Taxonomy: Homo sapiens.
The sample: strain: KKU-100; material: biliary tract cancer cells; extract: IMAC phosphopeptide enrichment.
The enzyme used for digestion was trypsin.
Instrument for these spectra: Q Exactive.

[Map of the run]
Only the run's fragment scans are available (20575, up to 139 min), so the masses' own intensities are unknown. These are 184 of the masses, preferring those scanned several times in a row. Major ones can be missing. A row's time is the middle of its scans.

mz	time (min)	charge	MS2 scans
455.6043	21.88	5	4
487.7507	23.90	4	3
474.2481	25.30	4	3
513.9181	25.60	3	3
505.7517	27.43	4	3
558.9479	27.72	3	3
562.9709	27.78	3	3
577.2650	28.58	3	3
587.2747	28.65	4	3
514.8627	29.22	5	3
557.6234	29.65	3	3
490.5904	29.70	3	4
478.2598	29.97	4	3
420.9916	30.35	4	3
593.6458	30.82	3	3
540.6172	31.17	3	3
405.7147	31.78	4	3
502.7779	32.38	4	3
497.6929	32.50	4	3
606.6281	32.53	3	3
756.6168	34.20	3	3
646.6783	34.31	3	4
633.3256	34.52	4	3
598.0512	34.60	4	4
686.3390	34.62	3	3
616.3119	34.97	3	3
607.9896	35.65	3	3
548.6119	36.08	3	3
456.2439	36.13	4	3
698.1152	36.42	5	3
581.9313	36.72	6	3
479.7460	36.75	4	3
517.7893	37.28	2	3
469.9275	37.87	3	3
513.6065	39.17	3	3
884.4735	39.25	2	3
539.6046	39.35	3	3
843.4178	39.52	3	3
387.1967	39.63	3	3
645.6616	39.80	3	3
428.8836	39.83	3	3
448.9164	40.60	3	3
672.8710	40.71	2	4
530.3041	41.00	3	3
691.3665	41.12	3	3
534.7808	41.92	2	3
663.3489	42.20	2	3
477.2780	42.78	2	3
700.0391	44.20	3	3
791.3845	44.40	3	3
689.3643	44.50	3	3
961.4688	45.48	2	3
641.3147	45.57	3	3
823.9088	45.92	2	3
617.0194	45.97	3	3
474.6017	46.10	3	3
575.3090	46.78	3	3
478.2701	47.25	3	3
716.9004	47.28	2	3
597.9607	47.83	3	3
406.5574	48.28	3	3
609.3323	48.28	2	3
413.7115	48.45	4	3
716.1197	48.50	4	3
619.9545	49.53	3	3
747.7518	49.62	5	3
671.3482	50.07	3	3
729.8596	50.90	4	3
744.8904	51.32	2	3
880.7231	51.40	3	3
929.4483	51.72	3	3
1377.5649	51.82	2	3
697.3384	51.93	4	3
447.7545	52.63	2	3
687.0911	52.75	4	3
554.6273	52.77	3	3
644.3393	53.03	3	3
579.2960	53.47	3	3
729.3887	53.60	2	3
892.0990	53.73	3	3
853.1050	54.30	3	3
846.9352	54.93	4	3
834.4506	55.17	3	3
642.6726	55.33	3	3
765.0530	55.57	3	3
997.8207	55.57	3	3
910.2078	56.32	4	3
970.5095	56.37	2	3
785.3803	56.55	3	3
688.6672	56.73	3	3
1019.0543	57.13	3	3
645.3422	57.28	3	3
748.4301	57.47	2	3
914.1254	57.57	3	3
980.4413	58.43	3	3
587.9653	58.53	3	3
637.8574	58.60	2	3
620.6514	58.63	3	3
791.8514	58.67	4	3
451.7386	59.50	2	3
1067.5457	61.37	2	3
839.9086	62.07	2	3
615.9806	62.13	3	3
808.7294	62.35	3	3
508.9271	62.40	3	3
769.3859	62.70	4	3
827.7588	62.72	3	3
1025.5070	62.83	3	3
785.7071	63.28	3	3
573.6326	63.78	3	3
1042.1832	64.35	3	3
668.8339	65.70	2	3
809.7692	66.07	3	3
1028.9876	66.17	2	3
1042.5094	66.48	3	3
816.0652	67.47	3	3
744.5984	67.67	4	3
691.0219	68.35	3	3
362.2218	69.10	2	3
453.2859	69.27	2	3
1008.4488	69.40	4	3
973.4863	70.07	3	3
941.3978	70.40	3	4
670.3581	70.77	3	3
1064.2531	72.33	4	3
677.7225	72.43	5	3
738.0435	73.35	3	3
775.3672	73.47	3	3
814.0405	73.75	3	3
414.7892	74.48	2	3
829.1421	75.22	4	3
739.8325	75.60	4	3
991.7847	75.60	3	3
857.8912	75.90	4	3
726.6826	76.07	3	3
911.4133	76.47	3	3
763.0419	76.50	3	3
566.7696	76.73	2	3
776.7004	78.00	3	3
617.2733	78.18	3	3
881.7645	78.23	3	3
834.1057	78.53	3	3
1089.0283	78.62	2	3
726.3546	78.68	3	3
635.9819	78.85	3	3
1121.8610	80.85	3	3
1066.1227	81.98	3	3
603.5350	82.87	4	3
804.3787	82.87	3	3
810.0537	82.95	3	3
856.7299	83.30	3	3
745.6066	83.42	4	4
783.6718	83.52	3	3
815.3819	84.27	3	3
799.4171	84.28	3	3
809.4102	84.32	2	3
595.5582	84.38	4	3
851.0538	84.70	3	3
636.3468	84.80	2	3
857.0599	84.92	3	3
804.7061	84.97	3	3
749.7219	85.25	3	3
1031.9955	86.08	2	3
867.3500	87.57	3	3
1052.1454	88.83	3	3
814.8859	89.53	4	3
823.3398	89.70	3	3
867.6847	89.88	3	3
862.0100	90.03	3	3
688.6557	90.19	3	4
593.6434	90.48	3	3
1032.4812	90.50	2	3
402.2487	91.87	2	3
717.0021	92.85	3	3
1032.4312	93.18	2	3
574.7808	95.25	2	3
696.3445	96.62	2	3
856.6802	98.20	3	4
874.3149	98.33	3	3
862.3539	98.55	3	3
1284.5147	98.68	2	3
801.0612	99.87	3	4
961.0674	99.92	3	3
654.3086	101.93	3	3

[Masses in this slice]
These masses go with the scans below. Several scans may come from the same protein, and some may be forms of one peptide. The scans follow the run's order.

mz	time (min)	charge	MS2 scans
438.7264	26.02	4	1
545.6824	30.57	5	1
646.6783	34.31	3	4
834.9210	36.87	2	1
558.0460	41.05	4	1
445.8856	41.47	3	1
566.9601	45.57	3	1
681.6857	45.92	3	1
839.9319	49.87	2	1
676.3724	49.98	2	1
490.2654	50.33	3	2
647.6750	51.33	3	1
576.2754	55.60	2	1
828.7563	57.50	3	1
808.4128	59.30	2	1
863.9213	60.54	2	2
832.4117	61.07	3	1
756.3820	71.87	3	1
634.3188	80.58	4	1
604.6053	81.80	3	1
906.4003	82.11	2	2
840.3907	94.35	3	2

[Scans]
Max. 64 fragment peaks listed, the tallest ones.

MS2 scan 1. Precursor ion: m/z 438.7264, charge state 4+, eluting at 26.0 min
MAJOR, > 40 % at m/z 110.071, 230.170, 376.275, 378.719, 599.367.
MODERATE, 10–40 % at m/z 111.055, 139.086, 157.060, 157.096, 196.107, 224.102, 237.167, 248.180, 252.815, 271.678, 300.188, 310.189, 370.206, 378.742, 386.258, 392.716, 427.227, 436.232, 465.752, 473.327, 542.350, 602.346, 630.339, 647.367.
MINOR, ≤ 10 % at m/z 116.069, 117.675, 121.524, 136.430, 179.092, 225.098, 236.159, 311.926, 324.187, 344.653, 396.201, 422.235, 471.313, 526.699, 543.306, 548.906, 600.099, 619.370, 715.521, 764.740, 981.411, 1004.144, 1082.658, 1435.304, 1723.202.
What each peak is:
* 110.07 = imm H
* 225.10 = internal SH
* 230.17 = tag ion
* 237.17 = y2++
* 271.68 = y3-H3PO4++
* 300.19 = y4-H3PO4++
* 324.19 = b4++
* 376.28 = y1+
* 392.72 = b5++
* 427.23 = b6-H2O++
* 436.23 = b6++
* 473.33 = y2+
* 542.35 = y3-H3PO4+
* 543.31 = b3-NH3+
* 599.37 = y4-H3PO4+
* 619.37 = a4+
* 630.34 = b4-NH3+
* 647.37 = b4+
Proposed sequence: [TMT6plex]-RSSSHSSPGS[Phospho]PK[TMT6plex] - near certain, 98%
From: Zinc finger CCHC domain-containing protein 8 (ZCCHC8, Q6NZY4)

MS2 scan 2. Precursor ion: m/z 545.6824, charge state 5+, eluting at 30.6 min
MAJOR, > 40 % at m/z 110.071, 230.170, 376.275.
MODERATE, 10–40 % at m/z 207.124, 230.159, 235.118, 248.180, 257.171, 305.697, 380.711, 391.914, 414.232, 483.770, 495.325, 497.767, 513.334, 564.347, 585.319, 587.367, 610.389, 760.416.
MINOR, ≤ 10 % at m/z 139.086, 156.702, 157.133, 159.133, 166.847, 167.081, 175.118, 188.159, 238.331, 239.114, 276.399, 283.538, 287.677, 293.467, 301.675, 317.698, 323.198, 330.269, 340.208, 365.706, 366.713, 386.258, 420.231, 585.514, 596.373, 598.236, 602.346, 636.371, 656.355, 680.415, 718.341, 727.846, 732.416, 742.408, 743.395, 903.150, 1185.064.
What each peak is:
* 110.07 = imm H
* 207.12 = internal PH-CO
* 230.17 = tag ion
* 235.12 = internal PH
* 257.17 = y2++
* 301.68 = b3++
* 305.70 = y3++
* 340.21 = y4-H3PO4++
* 376.28 = y1+
* 380.71 = b5++
* 420.23 = b6-H2O++
* 495.33 = y2-H2O+
* 497.77 = b7++
* 513.33 = y2+
* 585.32 = b3-NH3+
* 587.37 = y6-H3PO4++
* 602.35 = b3+
* 610.39 = y3+
* 656.36 = b4-NH3+
* 718.34 = b11-NH3++
* 732.42 = a5+
* 742.41 = b5-H2O+
* 743.40 = b5-NH3+
* 760.42 = b5+
Proposed sequence: [TMT6plex]-RSEASPHENTNHK[TMT6plex]S[Phospho]PHK[TMT6plex] isolated at M+1 - likely, 65%; [TMT6plex]-RSEASPHENT[Phospho]N[Deamidated]HK[TMT6plex]SPHK[TMT6plex] - long shot, 15%; [TMT6plex]-RSEASPHEN[Deamidated]T[Phospho]NHK[TMT6plex]SPHK[TMT6plex] - long shot, 5%
From: Palmdelphin (PALMD, Q9NP74)

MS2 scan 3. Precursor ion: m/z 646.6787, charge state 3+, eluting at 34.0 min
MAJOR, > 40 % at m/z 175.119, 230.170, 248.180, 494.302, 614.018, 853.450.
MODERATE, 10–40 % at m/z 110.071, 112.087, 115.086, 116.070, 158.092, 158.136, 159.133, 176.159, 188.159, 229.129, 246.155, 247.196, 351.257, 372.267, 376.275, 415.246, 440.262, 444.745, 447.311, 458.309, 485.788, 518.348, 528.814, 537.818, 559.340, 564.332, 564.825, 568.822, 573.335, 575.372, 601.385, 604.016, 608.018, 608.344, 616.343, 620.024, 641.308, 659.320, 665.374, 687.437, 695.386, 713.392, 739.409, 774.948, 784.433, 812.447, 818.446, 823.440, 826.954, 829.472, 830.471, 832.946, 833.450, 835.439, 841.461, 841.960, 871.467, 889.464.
What each peak is:
* 112.09 = imm R-NH3
* 158.09 = y1-NH3+
* 175.12 = y1+
* 229.13 = y2-NH3+
* 230.17 = tag ion
* 246.16 = y2+
* 372.27 = b2++
* 485.79 = b4-NH3++
* 494.30 = b4++
* 528.81 = b5-H3PO4++
* 564.33 = b6-H3PO4++
* 614.02 = precursor-H3PO4+++
* 616.34 = y6+
* 695.39 = y7-H2O+
* 713.39 = y7+
* 784.43 = y8+
* 853.45 = y9-H3PO4+
Proposed sequence: [TMT6plex]-K[TMT6plex]REDS[Phospho]APPSSVAR - near certain, 99%
From: GTP-binding protein 4 (GTPBP4, Q9BZE4)

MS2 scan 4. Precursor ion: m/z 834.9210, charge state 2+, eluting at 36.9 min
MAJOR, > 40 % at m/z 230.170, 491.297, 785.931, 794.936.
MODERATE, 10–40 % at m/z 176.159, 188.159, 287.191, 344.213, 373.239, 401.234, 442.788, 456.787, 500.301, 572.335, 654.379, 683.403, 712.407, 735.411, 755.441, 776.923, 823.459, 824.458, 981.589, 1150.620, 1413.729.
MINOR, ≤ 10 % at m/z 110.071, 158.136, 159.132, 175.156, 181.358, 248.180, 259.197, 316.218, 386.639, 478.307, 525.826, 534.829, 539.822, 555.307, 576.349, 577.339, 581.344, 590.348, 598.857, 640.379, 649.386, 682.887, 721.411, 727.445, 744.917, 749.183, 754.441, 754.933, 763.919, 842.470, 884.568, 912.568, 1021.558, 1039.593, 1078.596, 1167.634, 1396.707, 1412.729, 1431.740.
What each peak is:
* 230.17 = tag ion
* 259.20 = a1+
* 287.19 = b1+
* 316.22 = a2+
* 344.21 = b2+
* 373.24 = a3+
* 401.23 = b3+
* 456.79 = b6++
* 491.30 = b7-H3PO4++
* 539.82 = b8-H3PO4++
* 555.31 = b5+
* 590.35 = b9-H3PO4++
* 654.38 = b10-H3PO4++
* 682.89 = b11-H3PO4++
* 785.93 = precursor-H3PO4++
* 884.57 = a6+
* 912.57 = b6+
* 981.59 = b7-H3PO4+
Proposed sequence: [TMT6plex]-GGGPGK[TMT6plex]S[Phospho]PTQGST - very likely, 95%
From: Mitotic-spindle organizing protein 2A (MZT2A, Q6P582)

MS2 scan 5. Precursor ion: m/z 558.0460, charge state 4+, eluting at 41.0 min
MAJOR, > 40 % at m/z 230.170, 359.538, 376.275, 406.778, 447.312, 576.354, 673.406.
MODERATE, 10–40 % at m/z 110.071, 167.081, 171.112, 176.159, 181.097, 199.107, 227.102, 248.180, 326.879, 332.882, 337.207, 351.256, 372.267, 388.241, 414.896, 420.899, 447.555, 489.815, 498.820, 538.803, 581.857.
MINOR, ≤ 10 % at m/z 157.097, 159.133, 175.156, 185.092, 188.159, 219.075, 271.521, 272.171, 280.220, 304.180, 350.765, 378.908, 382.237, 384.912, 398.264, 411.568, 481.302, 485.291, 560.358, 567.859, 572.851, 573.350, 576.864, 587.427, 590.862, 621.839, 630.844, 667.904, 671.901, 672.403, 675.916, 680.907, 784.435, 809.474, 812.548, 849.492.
What each peak is:
* 157.10 = internal PS-CO
* 167.08 = internal PS-H2O
* 171.11 = internal PT-CO
* 181.10 = internal PT-H2O
* 185.09 = internal PS
* 199.11 = internal PT
* 227.10 = internal PE
* 230.17 = tag ion
* 304.18 = b3+++
* 337.21 = y4++
* 372.27 = b2++
* 376.28 = y1+
* 406.78 = b3-H3PO4++
* 447.31 = y2+
* 538.80 = b5-H3PO4++
* 576.35 = y3+
* 587.43 = b1+
* 630.84 = b7-H3PO4++
* 673.41 = y4+
* 812.55 = b3-H3PO4+
Proposed sequence: [TMT6plex]-K[TMT6plex]RS[Phospho]PS[Phospho]PSPTPEAK[TMT6plex] - toss-up, 60%; [TMT6plex]-K[TMT6plex]RS[Phospho]PSPS[Phospho]PTPEAK[TMT6plex] - long shot, 20%; [TMT6plex]-K[TMT6plex]RS[Phospho]PSPSPT[Phospho]PEAK[TMT6plex] - long shot, 15%
From: SWI/SNF complex subunit SMARCC2 (SMARCC2, Q8TAQ2)

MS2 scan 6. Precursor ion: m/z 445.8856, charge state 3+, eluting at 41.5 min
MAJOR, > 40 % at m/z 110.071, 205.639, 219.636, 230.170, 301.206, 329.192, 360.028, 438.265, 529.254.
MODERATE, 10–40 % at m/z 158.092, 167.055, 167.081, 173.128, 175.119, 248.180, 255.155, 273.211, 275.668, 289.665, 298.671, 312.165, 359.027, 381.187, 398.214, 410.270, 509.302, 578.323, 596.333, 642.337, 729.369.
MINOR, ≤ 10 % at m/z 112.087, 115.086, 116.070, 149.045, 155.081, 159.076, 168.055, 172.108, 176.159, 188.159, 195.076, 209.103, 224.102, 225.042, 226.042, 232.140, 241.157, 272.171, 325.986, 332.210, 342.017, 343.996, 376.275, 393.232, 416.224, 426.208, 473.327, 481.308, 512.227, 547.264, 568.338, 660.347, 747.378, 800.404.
What each peak is:
* 110.07 = imm H
* 112.09 = imm R-NH3
* 155.08 = internal PG
* 158.09 = y1-NH3+
* 159.08 = internal AS
* 175.12 = y1+
* 209.10 = internal HA
* 219.64 = b2++
* 230.17 = tag ion
* 232.14 = y2+
* 255.16 = b3++
* 273.21 = a1+
* 289.67 = b4-H2O++
* 298.67 = b4++
* 301.21 = b1+
* 312.17 = y3-NH3+
* 329.19 = y3+
* 398.21 = y4-H3PO4+
* 410.27 = a2+
* 438.27 = b2+
* 481.31 = a3+
* 509.30 = b3+
* 529.25 = y5-H3PO4+
* 568.34 = a4+
* 578.32 = b4-H2O+
* 596.33 = b4+
* 642.34 = y6-H3PO4+
* 729.37 = y7-H3PO4+
* 800.40 = y8-H3PO4+
Proposed sequence: [TMT6plex]-AHASLMS[Phospho]PGR - near certain, 98%
From: Protein NPAT (NPAT, Q14207)

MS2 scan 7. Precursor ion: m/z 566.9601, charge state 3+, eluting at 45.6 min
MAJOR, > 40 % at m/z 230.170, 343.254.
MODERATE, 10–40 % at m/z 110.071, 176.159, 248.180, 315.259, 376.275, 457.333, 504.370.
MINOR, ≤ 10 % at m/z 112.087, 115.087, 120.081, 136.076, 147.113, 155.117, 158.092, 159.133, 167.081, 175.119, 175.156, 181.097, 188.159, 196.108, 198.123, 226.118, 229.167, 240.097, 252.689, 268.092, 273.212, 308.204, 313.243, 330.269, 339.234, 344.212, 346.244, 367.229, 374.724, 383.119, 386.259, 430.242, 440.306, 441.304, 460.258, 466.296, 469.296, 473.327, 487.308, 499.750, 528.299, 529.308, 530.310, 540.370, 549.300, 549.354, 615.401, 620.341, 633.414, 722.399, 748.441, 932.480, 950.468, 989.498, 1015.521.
What each peak is:
* 110.07 = imm H
* 112.09 = imm R-NH3
* 230.17 = tag ion
* 315.26 = a1+
* 343.25 = b1+
* 376.28 = y1+
* 440.31 = b2+
Proposed sequence: [TMT6plex]-IPT[Phospho]IERS[Phospho]HK[TMT6plex] - likely, 75%; another sequence or form - long shot, 25%
From: Zinc finger protein 354A (ZNF354A, O60765), if the peptide is right

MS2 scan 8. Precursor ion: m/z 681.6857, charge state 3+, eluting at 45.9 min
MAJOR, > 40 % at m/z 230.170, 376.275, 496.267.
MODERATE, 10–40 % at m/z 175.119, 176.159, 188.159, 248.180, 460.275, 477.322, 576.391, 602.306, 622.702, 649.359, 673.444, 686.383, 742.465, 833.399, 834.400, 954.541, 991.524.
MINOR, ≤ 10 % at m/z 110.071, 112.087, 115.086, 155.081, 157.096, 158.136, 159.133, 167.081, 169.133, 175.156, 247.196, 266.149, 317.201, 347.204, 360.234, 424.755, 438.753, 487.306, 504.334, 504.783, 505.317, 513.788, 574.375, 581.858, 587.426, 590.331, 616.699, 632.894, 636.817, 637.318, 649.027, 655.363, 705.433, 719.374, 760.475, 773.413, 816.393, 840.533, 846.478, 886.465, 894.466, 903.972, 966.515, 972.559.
What each peak is:
* 230.17 = tag ion
* 376.28 = y1+
* 438.75 = b3++
* 477.32 = y2+
* 496.27 = b4++
* 576.39 = y3+
* 587.43 = b1+
* 602.31 = b6++
* 636.82 = b7-H3PO4++
* 637.32 = b7-H3PO4++ 13C
* 649.03 = precursor-H3PO4+++
* 649.36 = precursor-H3PO4+++ 13C
* 673.44 = y4+
* 742.47 = y5-H3PO4+
* 954.54 = y7-H3PO4+
* 991.52 = b4+
Proposed sequence: [TMT6plex]-K[TMT6plex]C[Carbamidomethyl]EDPDS[Phospho]PVTK[TMT6plex] - near certain, 99%
From: tRNA-specific adenosine deaminase 1 (ADAT1, Q9BUB4)

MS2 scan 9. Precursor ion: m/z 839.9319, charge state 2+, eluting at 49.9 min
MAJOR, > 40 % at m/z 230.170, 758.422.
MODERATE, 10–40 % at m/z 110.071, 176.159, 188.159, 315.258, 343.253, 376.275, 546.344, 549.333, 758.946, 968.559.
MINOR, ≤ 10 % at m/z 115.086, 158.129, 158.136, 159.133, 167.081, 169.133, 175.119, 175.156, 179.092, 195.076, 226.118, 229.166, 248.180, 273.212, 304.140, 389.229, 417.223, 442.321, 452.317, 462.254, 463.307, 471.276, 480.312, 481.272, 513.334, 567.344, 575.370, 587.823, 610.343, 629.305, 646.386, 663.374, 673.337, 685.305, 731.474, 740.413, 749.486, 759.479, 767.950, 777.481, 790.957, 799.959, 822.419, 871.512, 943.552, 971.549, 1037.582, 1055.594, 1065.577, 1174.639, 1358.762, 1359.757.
What each peak is:
* 110.07 = imm H
* 230.17 = tag ion
* 315.26 = a1+
* 343.25 = b1+
* 376.28 = y1+
* 452.32 = a2+
* 463.31 = y2+
* 480.31 = b2+
* 546.34 = y3-CH4SO+
* 549.33 = b3-H3PO4+
* 610.34 = y3+
* 629.31 = b3-H2O+
* 646.39 = b4-H3PO4+
* 758.42 = y5-CH4SO+
* 822.42 = y5+
* 871.51 = y6-CH4SO+
* 968.56 = y7-CH4SO+
* 971.55 = b7-H3PO4+
Proposed sequence: [TMT6plex]-IHS[Phospho]PIPDM[Oxidation]SK[TMT6plex] - near certain, 99%
From: Zinc finger CCHC domain-containing protein 8 (ZCCHC8, Q6NZY4)

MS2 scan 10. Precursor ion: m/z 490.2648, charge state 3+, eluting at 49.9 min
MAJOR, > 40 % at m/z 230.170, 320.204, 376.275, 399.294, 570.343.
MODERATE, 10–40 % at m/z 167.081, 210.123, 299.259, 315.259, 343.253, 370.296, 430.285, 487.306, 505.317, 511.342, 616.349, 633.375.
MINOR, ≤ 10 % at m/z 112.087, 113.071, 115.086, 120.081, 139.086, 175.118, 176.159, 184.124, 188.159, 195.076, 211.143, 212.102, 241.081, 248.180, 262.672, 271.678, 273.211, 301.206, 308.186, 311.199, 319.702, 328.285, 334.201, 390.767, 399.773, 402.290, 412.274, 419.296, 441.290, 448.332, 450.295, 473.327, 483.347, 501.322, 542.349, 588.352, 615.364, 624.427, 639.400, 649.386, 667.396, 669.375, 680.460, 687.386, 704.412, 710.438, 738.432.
What each peak is:
* 230.17 = tag ion
* 308.19 = y3-H2O++
* 315.26 = a1+
* 343.25 = b1+
* 376.28 = y1+
* 402.29 = a2+
* 412.27 = b2-H2O+
* 430.29 = b2+
* 473.33 = a3+
* 487.31 = y2-H2O+
* 501.32 = b3+
* 505.32 = y2+
* 570.34 = b4-H3PO4+
* 615.36 = y3-H2O+
* 616.35 = y3-NH3+
* 633.38 = y3+
* 667.40 = b5-H3PO4+
* 687.39 = y4-NH3+
* 704.41 = y4+
* 738.43 = b6-H3PO4+
Proposed sequence: [TMT6plex]-LSAS[Phospho]PAQEK[TMT6plex] - near certain, 99%
From: Little elongation complex subunit 1 (ICE1, Q9Y2F5)

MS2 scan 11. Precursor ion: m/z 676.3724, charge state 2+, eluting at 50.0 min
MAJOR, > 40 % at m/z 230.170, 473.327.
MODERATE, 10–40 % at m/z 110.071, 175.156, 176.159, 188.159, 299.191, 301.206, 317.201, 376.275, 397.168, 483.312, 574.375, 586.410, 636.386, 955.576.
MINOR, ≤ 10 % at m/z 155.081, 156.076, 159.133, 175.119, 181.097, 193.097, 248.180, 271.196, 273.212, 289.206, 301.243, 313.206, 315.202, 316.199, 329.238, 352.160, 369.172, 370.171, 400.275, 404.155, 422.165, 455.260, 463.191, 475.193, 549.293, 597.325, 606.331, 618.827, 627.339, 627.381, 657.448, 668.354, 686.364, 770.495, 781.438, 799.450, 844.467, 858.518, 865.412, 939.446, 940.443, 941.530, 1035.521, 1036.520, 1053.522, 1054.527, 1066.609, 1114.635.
What each peak is:
* 230.17 = tag ion
* 369.17 = a1+
* 370.17 = internal PGGSA
* 376.28 = y1+
* 397.17 = b1+
* 473.33 = y2+
* 586.41 = y3+
* 627.38 = precursor-H3PO4++
* 657.45 = y4+
* 668.35 = b6-H3PO4+
* 781.44 = b7-H3PO4+
* 858.52 = y7+
* 955.58 = y8+
Proposed sequence: [TMT6plex]-S[Phospho]PGGSALPK[TMT6plex] - near certain, 99%
From: Transmembrane protein 127 (TMEM127, O75204)

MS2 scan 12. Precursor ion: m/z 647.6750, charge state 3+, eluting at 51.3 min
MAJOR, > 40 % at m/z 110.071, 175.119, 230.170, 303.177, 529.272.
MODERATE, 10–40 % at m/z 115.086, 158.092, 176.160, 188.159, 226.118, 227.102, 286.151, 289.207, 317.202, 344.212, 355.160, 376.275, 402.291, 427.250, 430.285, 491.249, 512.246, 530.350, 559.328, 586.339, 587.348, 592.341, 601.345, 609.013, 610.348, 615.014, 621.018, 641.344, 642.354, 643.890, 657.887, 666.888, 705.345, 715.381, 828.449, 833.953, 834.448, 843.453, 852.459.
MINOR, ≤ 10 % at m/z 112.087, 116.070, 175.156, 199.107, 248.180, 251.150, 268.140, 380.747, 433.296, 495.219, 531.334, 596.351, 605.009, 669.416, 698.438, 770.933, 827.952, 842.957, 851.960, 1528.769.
What each peak is:
* 112.09 = imm R-NH3
* 158.09 = y1-NH3+
* 175.12 = y1+
* 230.17 = tag ion
* 286.15 = y2-NH3+
* 289.21 = a1+
* 303.18 = y2+
* 317.20 = b1+
* 355.16 = internal PEQ
* 402.29 = a2+
* 430.29 = b2+
* 512.25 = y4-NH3+
* 529.27 = y4+
* 531.33 = a3+
* 559.33 = b3+
* 601.35 = b7-H3PO4++
* 615.01 = precursor-H3PO4+++
* 642.35 = y5+
* 657.89 = b8-H3PO4++
* 715.38 = b5-H3PO4+
* 770.93 = b10-H3PO4++
Proposed sequence: [TMT6plex]-SLESS[Phospho]K[TMT6plex]EIPEQR - likely, 70%; [TMT6plex]-SLES[Phospho]SK[TMT6plex]EIPEQR - long shot, 30%
From: R-spondin-3 (RSPO3, Q9BXY4)

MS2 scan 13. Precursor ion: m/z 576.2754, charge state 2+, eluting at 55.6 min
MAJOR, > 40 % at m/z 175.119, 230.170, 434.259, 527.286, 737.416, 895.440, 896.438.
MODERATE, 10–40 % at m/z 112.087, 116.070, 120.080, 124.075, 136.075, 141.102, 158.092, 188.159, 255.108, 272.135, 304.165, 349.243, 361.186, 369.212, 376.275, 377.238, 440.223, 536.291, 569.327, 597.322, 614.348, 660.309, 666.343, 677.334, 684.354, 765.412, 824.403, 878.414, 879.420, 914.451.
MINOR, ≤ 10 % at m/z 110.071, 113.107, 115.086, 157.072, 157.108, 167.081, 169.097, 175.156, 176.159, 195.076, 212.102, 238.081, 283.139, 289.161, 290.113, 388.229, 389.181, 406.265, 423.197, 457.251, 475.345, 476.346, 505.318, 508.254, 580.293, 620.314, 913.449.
What each peak is:
* 112.09 = imm R-NH3
* 120.08 = imm F
* 136.08 = imm Y
* 157.11 = y1-H2O+
* 158.09 = y1-NH3+
* 175.12 = y1+
* 230.17 = tag ion
* 272.14 = y2-NH3+
* 289.16 = y2+
* 349.24 = a1+
* 377.24 = b1+
* 388.23 = y3+
* 406.27 = a2+
* 434.26 = b2+
* 457.25 = y4-H3PO4+
* 527.29 = precursor-H3PO4++
* 569.33 = a3+
* 597.32 = b3+
* 620.31 = y5-H3PO4+
* 666.34 = b4-H3PO4+
* 677.33 = y6-H3PO4+
* 765.41 = b5-H3PO4+
Proposed sequence: [TMT6plex]-FGYS[Phospho]VNR - near certain, 99%
From: Nucleolar protein 16 (NOP16, Q9Y3C1)

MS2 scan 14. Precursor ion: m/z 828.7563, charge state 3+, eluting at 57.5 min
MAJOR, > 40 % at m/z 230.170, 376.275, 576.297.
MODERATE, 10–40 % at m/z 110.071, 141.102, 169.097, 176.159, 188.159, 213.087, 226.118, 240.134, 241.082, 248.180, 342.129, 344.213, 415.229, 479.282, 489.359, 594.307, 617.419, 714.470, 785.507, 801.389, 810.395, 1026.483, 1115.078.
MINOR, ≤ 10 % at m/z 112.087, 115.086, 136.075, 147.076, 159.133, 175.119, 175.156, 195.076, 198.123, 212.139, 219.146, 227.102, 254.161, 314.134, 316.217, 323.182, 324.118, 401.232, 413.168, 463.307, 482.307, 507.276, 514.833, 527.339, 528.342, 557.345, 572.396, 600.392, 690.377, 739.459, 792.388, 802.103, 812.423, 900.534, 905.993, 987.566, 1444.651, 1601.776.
What each peak is:
* 112.09 = imm R-NH3
* 136.08 = imm Y
* 141.10 = internal AP-CO
* 169.10 = internal AP
* 198.12 = internal PQ-CO
* 226.12 = internal PQ
* 227.10 = internal PE
* 230.17 = tag ion
* 254.16 = internal PR
* 314.13 = internal PES
* 316.22 = a1+
* 344.21 = b1+
* 376.28 = y1+
* 415.23 = b5-H3PO4++
* 479.28 = a2+
* 489.36 = y2+
* 507.28 = b2+
* 576.30 = b3-H3PO4+
* 600.39 = y3-NH3+
* 617.42 = y3+
* 714.47 = y4+
* 785.51 = y5+
* 801.39 = b13-H3PO4++
* 900.53 = y6+
* 905.99 = y15++
* 987.57 = y7+
* 1601.78 = b13-H3PO4+
Proposed sequence: [TMT6plex]-NYS[Phospho]PRPESGTVSDAPQLK[TMT6plex] - near certain, 98%
From: Exonuclease 1 (EXO1, Q9UQ84)

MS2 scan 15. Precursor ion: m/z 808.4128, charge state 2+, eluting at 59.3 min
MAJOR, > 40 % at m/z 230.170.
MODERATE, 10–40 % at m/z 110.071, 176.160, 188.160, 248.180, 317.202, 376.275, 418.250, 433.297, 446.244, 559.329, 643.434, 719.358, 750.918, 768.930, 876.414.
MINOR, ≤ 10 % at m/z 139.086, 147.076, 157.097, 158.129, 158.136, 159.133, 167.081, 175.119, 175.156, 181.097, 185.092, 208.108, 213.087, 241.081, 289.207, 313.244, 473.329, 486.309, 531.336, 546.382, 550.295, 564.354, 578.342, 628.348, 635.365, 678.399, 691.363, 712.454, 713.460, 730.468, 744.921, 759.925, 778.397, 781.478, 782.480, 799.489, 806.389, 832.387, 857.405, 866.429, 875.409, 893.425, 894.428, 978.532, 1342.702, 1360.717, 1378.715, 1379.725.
What each peak is:
* 230.17 = tag ion
* 289.21 = a1+
* 317.20 = b1+
* 376.28 = y1+
* 418.25 = a2+
* 433.30 = y2+
* 446.24 = b2+
* 531.34 = a3+
* 546.38 = y3+
* 559.33 = b3+
* 643.43 = y4+
* 691.36 = a4+
* 712.45 = y5-H3PO4+
* 719.36 = b4+
* 778.40 = a5+
* 799.49 = y6-H3PO4+
* 806.39 = b5+
* 875.41 = b6-H3PO4+
Proposed sequence: [TMT6plex]-SELC[Carbamidomethyl]SS[Phospho]PLGK[TMT6plex] - very likely, 95%
From: Little elongation complex subunit 1 (ICE1, Q9Y2F5)

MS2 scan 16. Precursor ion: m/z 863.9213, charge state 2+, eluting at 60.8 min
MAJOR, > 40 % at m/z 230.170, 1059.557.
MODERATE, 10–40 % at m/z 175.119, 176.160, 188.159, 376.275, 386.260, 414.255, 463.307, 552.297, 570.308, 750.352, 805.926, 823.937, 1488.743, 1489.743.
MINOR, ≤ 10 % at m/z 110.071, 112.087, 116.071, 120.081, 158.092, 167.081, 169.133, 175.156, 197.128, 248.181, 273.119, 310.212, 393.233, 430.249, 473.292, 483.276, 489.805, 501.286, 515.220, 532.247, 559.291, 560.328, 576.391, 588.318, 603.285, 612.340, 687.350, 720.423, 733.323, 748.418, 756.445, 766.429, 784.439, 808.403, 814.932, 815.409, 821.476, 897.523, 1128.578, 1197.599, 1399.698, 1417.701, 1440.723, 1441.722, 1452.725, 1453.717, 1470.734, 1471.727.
What each peak is:
* 112.09 = imm R-NH3
* 120.08 = imm F
* 158.09 = y1-NH3+
* 175.12 = y1+
* 230.17 = tag ion
* 273.12 = y2-NH3+
* 310.21 = internal PVI
* 386.26 = a2+
* 414.26 = b2+
* 473.29 = a3+
* 483.28 = b3-H2O+
* 501.29 = b3+
* 515.22 = y5-NH3+
* 532.25 = y5+
* 570.31 = b4-H3PO4+
* 603.29 = y6+
* 733.32 = y7-NH3+
* 750.35 = y7+
* 766.43 = b6-H3PO4+
* 814.93 = precursor-H3PO4++
* 1059.56 = y10+
* 1128.58 = y11-H3PO4+
Proposed sequence: [TMT6plex]-PSSS[Phospho]PVIFAGGQDR - near certain, 99%
From: Poly(rC)-binding protein 2 (PCBP2, Q15366)

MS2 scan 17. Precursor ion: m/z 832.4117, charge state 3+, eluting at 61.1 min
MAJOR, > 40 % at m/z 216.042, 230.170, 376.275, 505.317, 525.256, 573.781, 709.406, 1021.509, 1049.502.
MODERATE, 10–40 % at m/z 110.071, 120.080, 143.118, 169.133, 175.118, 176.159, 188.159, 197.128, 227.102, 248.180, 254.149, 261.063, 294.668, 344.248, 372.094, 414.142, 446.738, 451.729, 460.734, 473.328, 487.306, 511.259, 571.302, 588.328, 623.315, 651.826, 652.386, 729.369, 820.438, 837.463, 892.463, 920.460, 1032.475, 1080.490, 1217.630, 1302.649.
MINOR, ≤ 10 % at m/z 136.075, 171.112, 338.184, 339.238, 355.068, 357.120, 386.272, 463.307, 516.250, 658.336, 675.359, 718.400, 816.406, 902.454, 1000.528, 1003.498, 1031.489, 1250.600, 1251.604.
What each peak is:
* 120.08 = imm F
* 136.08 = imm Y
* 143.12 = internal GI-CO
* 169.13 = internal PV-CO
* 171.11 = internal GI
* 197.13 = internal PV
* 216.04 = imm Y(ph)
* 227.10 = internal EP
* 230.17 = tag ion
* 254.15 = internal PVG
* 294.67 = b3++
* 338.18 = b4++
* 357.12 = internal IY[Phospho]
* 372.09 = internal Y[Phospho]Q
* 376.28 = y1+
* 386.27 = b1+
* 414.14 = internal GIY[Phospho]
* 451.73 = b7-H2O++
* 460.73 = b7++
* 487.31 = y2-H2O+
* 505.32 = y2+
* 516.25 = b8-H2O++
* 525.26 = b8++
* 571.30 = b3-NH3+
* 573.78 = b9++
* 588.33 = b3+
* 623.32 = b10++
* 651.83 = b11++
* 652.39 = y3+
* 658.34 = b4-NH3+
* 675.36 = b4+
* 709.41 = y4+
* 729.37 = b5-NH3+
* 816.41 = b6-NH3+
* 820.44 = y5-NH3+
* 837.46 = y5+
* 892.46 = a7+
* 902.45 = b7-H2O+
* 920.46 = b7+
* 1021.51 = a8+
* 1031.49 = b8-H2O+
* 1032.48 = b8-NH3+
* 1049.50 = b8+
* 1080.49 = y6+
* 1250.60 = y8+
* 1251.60 = y8+ 13C
* 1302.65 = b11+
Proposed sequence: [TMT6plex]-RSDSASSEPVGIY[Phospho]QGFEK[TMT6plex] - near certain, 99%
From: Protein kinase C delta type (PRKCD, Q05655)

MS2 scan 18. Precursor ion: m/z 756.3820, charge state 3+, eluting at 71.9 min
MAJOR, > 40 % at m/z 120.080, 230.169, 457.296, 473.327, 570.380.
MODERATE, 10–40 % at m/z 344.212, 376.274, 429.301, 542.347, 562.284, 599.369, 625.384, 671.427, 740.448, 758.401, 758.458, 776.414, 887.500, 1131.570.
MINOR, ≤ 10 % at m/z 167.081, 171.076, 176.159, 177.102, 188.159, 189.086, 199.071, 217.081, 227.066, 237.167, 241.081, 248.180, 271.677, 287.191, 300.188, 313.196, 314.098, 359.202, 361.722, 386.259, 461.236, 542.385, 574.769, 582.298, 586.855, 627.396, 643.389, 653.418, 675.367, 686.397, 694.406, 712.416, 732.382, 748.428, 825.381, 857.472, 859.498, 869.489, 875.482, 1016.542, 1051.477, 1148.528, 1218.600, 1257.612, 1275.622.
What each peak is:
* 230.17 = tag ion
* 237.17 = y2++
* 287.19 = b1+
* 344.21 = b2+
* 376.27 = y1+
* 473.33 = y2+
* 570.38 = y3+
* 653.42 = y4-H2O+
* 671.43 = y4+
* 758.40 = y12++
Proposed sequence: [TMT6plex]-GGQLS[Phospho]PVC[Carbamidomethyl]NGGIM[Oxidation]TPPK[TMT6plex] - very likely, 85%; another sequence or form - long shot, 15%
From: G1/S-specific cyclin-E2 (CCNE2, O96020)

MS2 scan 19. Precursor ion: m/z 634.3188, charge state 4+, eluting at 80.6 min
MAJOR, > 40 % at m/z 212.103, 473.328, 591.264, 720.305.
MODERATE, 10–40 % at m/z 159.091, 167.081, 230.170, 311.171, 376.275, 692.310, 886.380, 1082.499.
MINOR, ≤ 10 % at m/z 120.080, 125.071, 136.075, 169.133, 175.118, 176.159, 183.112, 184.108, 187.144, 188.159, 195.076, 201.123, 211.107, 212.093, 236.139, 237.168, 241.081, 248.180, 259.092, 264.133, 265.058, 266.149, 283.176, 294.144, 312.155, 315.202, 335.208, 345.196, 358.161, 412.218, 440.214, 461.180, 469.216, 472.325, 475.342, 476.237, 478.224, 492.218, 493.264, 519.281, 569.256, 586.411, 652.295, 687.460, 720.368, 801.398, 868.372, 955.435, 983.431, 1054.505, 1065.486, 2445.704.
What each peak is:
* 183.11 = internal VT-H2O
* 184.11 = internal PN-CO
* 201.12 = internal VT
* 212.10 = internal PN
* 230.17 = tag ion
* 237.17 = y2++
* 241.08 = internal EE-H2O
* 259.09 = internal EE
* 265.06 = internal PS[Phospho]
* 311.17 = internal VPN
* 345.20 = b1+
* 358.16 = internal VEE
* 376.28 = y1+
* 440.21 = internal PNVE
* 461.18 = internal PS[Phospho]PV
* 473.33 = y2+
* 476.24 = b2+
* 569.26 = internal PNVEE
* 586.41 = y3+
* 591.26 = b3+
* 687.46 = y4+
* 692.31 = a4+
* 720.31 = b4+
* 886.38 = b6-H3PO4+
* 983.43 = b7-H3PO4+
* 1082.50 = b8-H3PO4+
Proposed sequence: [TMT6plex]-DMDEPS[Phospho]PVPNVEEVTLPK[TMT6plex] - near certain, 99%
From: SWI/SNF complex subunit SMARCC2 (SMARCC2, Q8TAQ2)

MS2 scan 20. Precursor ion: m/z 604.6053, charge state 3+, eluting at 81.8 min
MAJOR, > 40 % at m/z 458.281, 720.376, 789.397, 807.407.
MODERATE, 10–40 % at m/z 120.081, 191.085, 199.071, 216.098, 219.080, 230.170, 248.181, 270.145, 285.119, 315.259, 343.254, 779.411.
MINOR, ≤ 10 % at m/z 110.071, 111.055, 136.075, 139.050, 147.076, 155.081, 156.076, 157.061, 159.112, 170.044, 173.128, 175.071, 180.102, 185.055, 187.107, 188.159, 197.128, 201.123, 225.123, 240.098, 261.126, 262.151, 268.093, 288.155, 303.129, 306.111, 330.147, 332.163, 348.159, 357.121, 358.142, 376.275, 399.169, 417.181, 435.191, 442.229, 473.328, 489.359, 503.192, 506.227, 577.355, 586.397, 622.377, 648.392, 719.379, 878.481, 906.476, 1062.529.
What each peak is:
* 120.08 = imm F
* 147.08 = y1+
* 157.06 = internal SS-H2O
* 159.11 = internal SV-CO
* 173.13 = internal SI-CO
* 175.07 = internal SS
* 187.11 = internal SV
* 191.09 = internal M[Oxidation]A-CO
* 201.12 = internal SI
* 216.10 = y2-H3PO4+
* 219.08 = internal M[Oxidation]A
* 230.17 = tag ion
* 261.13 = internal IM[Oxidation]
* 270.15 = internal SSI-H2O
* 288.16 = internal SSI
* 303.13 = y3-H3PO4+
* 306.11 = internal M[Oxidation]AS
* 315.26 = a1+
* 330.15 = internal SIM[Oxidation]-H2O
* 332.16 = internal IM[Oxidation]A
* 343.25 = b1+
* 348.16 = internal SIM[Oxidation]
* 435.19 = internal SSIM[Oxidation]
* 458.28 = b2+
* 577.36 = a3+
* 720.38 = b4+
* 779.41 = a5+
* 789.40 = b5-H2O+
* 807.41 = b5+
* 878.48 = a6+
* 906.48 = b6+
* 1062.53 = b8-H2O+
Proposed sequence: [TMT6plex]-IDFDSVSSIM[Oxidation]ASS[Phospho]Q - toss-up, 45%; [TMT6plex]-IDFDSVS[Phospho]SIM[Oxidation]ASSQ - long shot, 20%; [TMT6plex]-IDFDSVSSIM[Oxidation]AS[Phospho]SQ - long shot, 20%; [TMT6plex]-IDFDSVSS[Phospho]IM[Oxidation]ASSQ - long shot, 10%
From: Eukaryotic translation initiation factor 3 subunit K (EIF3K, Q9UBQ5)

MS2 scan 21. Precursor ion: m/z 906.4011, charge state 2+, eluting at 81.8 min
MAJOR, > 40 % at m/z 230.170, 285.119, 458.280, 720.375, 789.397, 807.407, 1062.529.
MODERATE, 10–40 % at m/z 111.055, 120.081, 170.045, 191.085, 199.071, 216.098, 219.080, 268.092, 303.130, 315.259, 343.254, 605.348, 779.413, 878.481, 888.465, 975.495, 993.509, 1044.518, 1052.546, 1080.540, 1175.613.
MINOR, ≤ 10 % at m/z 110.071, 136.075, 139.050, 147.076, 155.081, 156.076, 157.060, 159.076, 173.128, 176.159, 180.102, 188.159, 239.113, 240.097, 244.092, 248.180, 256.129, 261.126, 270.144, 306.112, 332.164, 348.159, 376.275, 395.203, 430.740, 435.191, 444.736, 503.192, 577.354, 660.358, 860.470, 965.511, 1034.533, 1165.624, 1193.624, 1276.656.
What each peak is:
* 120.08 = imm F
* 147.08 = y1+
* 159.08 = internal AS
* 191.09 = internal M[Oxidation]A-CO
* 216.10 = y2-H3PO4+
* 219.08 = internal M[Oxidation]A
* 230.17 = tag ion
* 261.13 = internal IM[Oxidation]
* 303.13 = y3-H3PO4+
* 306.11 = internal M[Oxidation]AS
* 315.26 = a1+
* 332.16 = internal IM[Oxidation]A
* 343.25 = b1+
* 348.16 = internal SIM[Oxidation]
* 435.19 = internal SSIM[Oxidation]
* 458.28 = b2+
* 577.35 = a3+
* 605.35 = b3+
* 720.38 = b4+
* 779.41 = a5+
* 789.40 = b5-H2O+
* 807.41 = b5+
* 888.47 = b6-H2O+
* 965.51 = a7+
* 975.50 = b7-H2O+
* 993.51 = b7+
* 1052.55 = a8+
* 1062.53 = b8-H2O+
* 1080.54 = b8+
* 1165.62 = a9+
* 1175.61 = b9-H2O+
* 1193.62 = b9+
* 1276.66 = b10-CH4SO+
Proposed sequence: [TMT6plex]-IDFDSVSSIM[Oxidation]ASS[Phospho]Q - very likely, 95%; [TMT6plex]-IDFDSVSSIM[Oxidation]AS[Phospho]SQ - long shot, 5%
From: Eukaryotic translation initiation factor 3 subunit K (EIF3K, Q9UBQ5)

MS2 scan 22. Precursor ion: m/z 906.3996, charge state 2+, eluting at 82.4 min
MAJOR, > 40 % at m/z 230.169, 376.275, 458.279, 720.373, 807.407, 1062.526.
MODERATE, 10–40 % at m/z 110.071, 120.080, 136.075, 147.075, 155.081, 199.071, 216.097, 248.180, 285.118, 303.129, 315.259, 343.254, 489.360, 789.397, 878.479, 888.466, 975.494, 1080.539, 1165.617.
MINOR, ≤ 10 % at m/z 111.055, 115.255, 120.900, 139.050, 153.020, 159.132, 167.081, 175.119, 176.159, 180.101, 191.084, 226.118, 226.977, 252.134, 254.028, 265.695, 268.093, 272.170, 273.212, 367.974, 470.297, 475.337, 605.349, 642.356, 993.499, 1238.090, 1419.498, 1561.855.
The same precursor as scan 21. Shared peaks include that scan's b1+, b2+, b3+, b4+, b5+, b7+, b8+ and y1+.
What each peak is:
* 120.08 = imm F
* 147.08 = y1+
* 216.10 = y2-H3PO4+
* 230.17 = tag ion
* 303.13 = y3-H3PO4+
* 315.26 = a1+
* 343.25 = b1+
* 458.28 = b2+
* 605.35 = b3+
* 720.37 = b4+
* 789.40 = b5-H2O+
* 807.41 = b5+
* 888.47 = b6-H2O+
* 975.49 = b7-H2O+
* 993.50 = b7+
* 1062.53 = b8-H2O+
* 1080.54 = b8+
Proposed sequence: [TMT6plex]-IDFDSVSSIM[Oxidation]ASS[Phospho]Q - very likely, 85%; [TMT6plex]-IDFDSVSSIM[Oxidation]AS[Phospho]SQ - long shot, 10%
From: Eukaryotic translation initiation factor 3 subunit K (EIF3K, Q9UBQ5)

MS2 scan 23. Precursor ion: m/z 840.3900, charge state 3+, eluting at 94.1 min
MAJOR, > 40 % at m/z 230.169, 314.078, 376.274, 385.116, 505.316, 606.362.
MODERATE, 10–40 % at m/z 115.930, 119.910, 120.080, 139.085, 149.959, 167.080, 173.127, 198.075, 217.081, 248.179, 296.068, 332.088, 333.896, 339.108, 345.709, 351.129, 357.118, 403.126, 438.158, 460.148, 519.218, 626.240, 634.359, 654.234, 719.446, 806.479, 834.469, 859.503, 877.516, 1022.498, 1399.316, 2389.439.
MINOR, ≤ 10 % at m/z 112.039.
What each peak is: nothing assigned
Proposed sequence: unknown

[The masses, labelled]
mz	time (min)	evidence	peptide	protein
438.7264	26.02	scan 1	[TMT6plex]-RSSSHSSPGS[Phospho]PK[TMT6plex]	ZCCHC8
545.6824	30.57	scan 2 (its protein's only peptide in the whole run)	[TMT6plex]-RSEASPHENTNHK[TMT6plex]S[Phospho]PHK[TMT6plex] isolated at M+1 (modification uncertain)	PALMD (rests on one peptide)
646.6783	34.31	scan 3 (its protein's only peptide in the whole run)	[TMT6plex]-K[TMT6plex]REDS[Phospho]APPSSVAR	GTPBP4 (rests on one peptide)
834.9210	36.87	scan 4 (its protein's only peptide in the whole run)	[TMT6plex]-GGGPGK[TMT6plex]S[Phospho]PTQGST	MZT2A (rests on one peptide)
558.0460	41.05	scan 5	[TMT6plex]-K[TMT6plex]RS[Phospho]PS[Phospho]PSPTPEAK[TMT6plex] (site uncertain)	SMARCC2
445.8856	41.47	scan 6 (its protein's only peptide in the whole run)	[TMT6plex]-AHASLMS[Phospho]PGR	NPAT (rests on one peptide)
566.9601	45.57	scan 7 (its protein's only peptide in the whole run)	[TMT6plex]-IPT[Phospho]IERS[Phospho]HK[TMT6plex] (uncertain)	ZNF354A, if the peptide is right (rests on one peptide)
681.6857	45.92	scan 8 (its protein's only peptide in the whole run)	[TMT6plex]-K[TMT6plex]C[Carbamidomethyl]EDPDS[Phospho]PVTK[TMT6plex]	ADAT1 (rests on one peptide)
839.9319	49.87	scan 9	[TMT6plex]-IHS[Phospho]PIPDM[Oxidation]SK[TMT6plex]	ZCCHC8
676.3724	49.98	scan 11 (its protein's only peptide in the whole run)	[TMT6plex]-S[Phospho]PGGSALPK[TMT6plex]	TMEM127 (rests on one peptide)
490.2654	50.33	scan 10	[TMT6plex]-LSAS[Phospho]PAQEK[TMT6plex]	ICE1
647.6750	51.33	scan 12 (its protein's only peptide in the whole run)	[TMT6plex]-SLESS[Phospho]K[TMT6plex]EIPEQR (site uncertain)	RSPO3 (rests on one peptide)
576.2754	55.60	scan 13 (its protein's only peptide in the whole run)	[TMT6plex]-FGYS[Phospho]VNR	NOP16 (rests on one peptide)
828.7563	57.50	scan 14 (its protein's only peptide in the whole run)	[TMT6plex]-NYS[Phospho]PRPESGTVSDAPQLK[TMT6plex]	EXO1 (rests on one peptide)
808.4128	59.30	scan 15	[TMT6plex]-SELC[Carbamidomethyl]SS[Phospho]PLGK[TMT6plex]	ICE1
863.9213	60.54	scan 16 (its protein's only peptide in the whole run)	[TMT6plex]-PSSS[Phospho]PVIFAGGQDR	PCBP2 (rests on one peptide)
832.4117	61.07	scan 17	[TMT6plex]-RSDSASSEPVGIY[Phospho]QGFEK[TMT6plex]	PRKCD
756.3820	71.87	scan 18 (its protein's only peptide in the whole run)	[TMT6plex]-GGQLS[Phospho]PVC[Carbamidomethyl]NGGIM[Oxidation]TPPK[TMT6plex]	CCNE2 (rests on one peptide)
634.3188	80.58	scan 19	[TMT6plex]-DMDEPS[Phospho]PVPNVEEVTLPK[TMT6plex]	SMARCC2
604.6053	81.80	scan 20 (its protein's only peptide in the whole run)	[TMT6plex]-IDFDSVSSIM[Oxidation]ASS[Phospho]Q (site uncertain)	EIF3K (rests on one peptide)
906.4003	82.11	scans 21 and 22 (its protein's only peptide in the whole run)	[TMT6plex]-IDFDSVSSIM[Oxidation]ASS[Phospho]Q (site uncertain)	EIF3K (rests on one peptide)
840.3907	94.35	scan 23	unknown	-

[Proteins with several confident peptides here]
- Scans 1 and 9: 2 peptides of Zinc finger CCHC domain-containing protein 8 (ZCCHC8, Q6NZY4). These scans cover residues 418-429 and 656-665 of its 707 residues.
- Scans 5 and 19: 2 peptides of SWI/SNF complex subunit SMARCC2 (SMARCC2, Q8TAQ2). These scans cover residues 300-312 and 342-359 of its 1214 residues.
- Scans 10 and 15: 2 peptides of Little elongation complex subunit 1 (ICE1, Q9Y2F5). These scans cover residues 513-521 and 528-537 of its 2266 residues.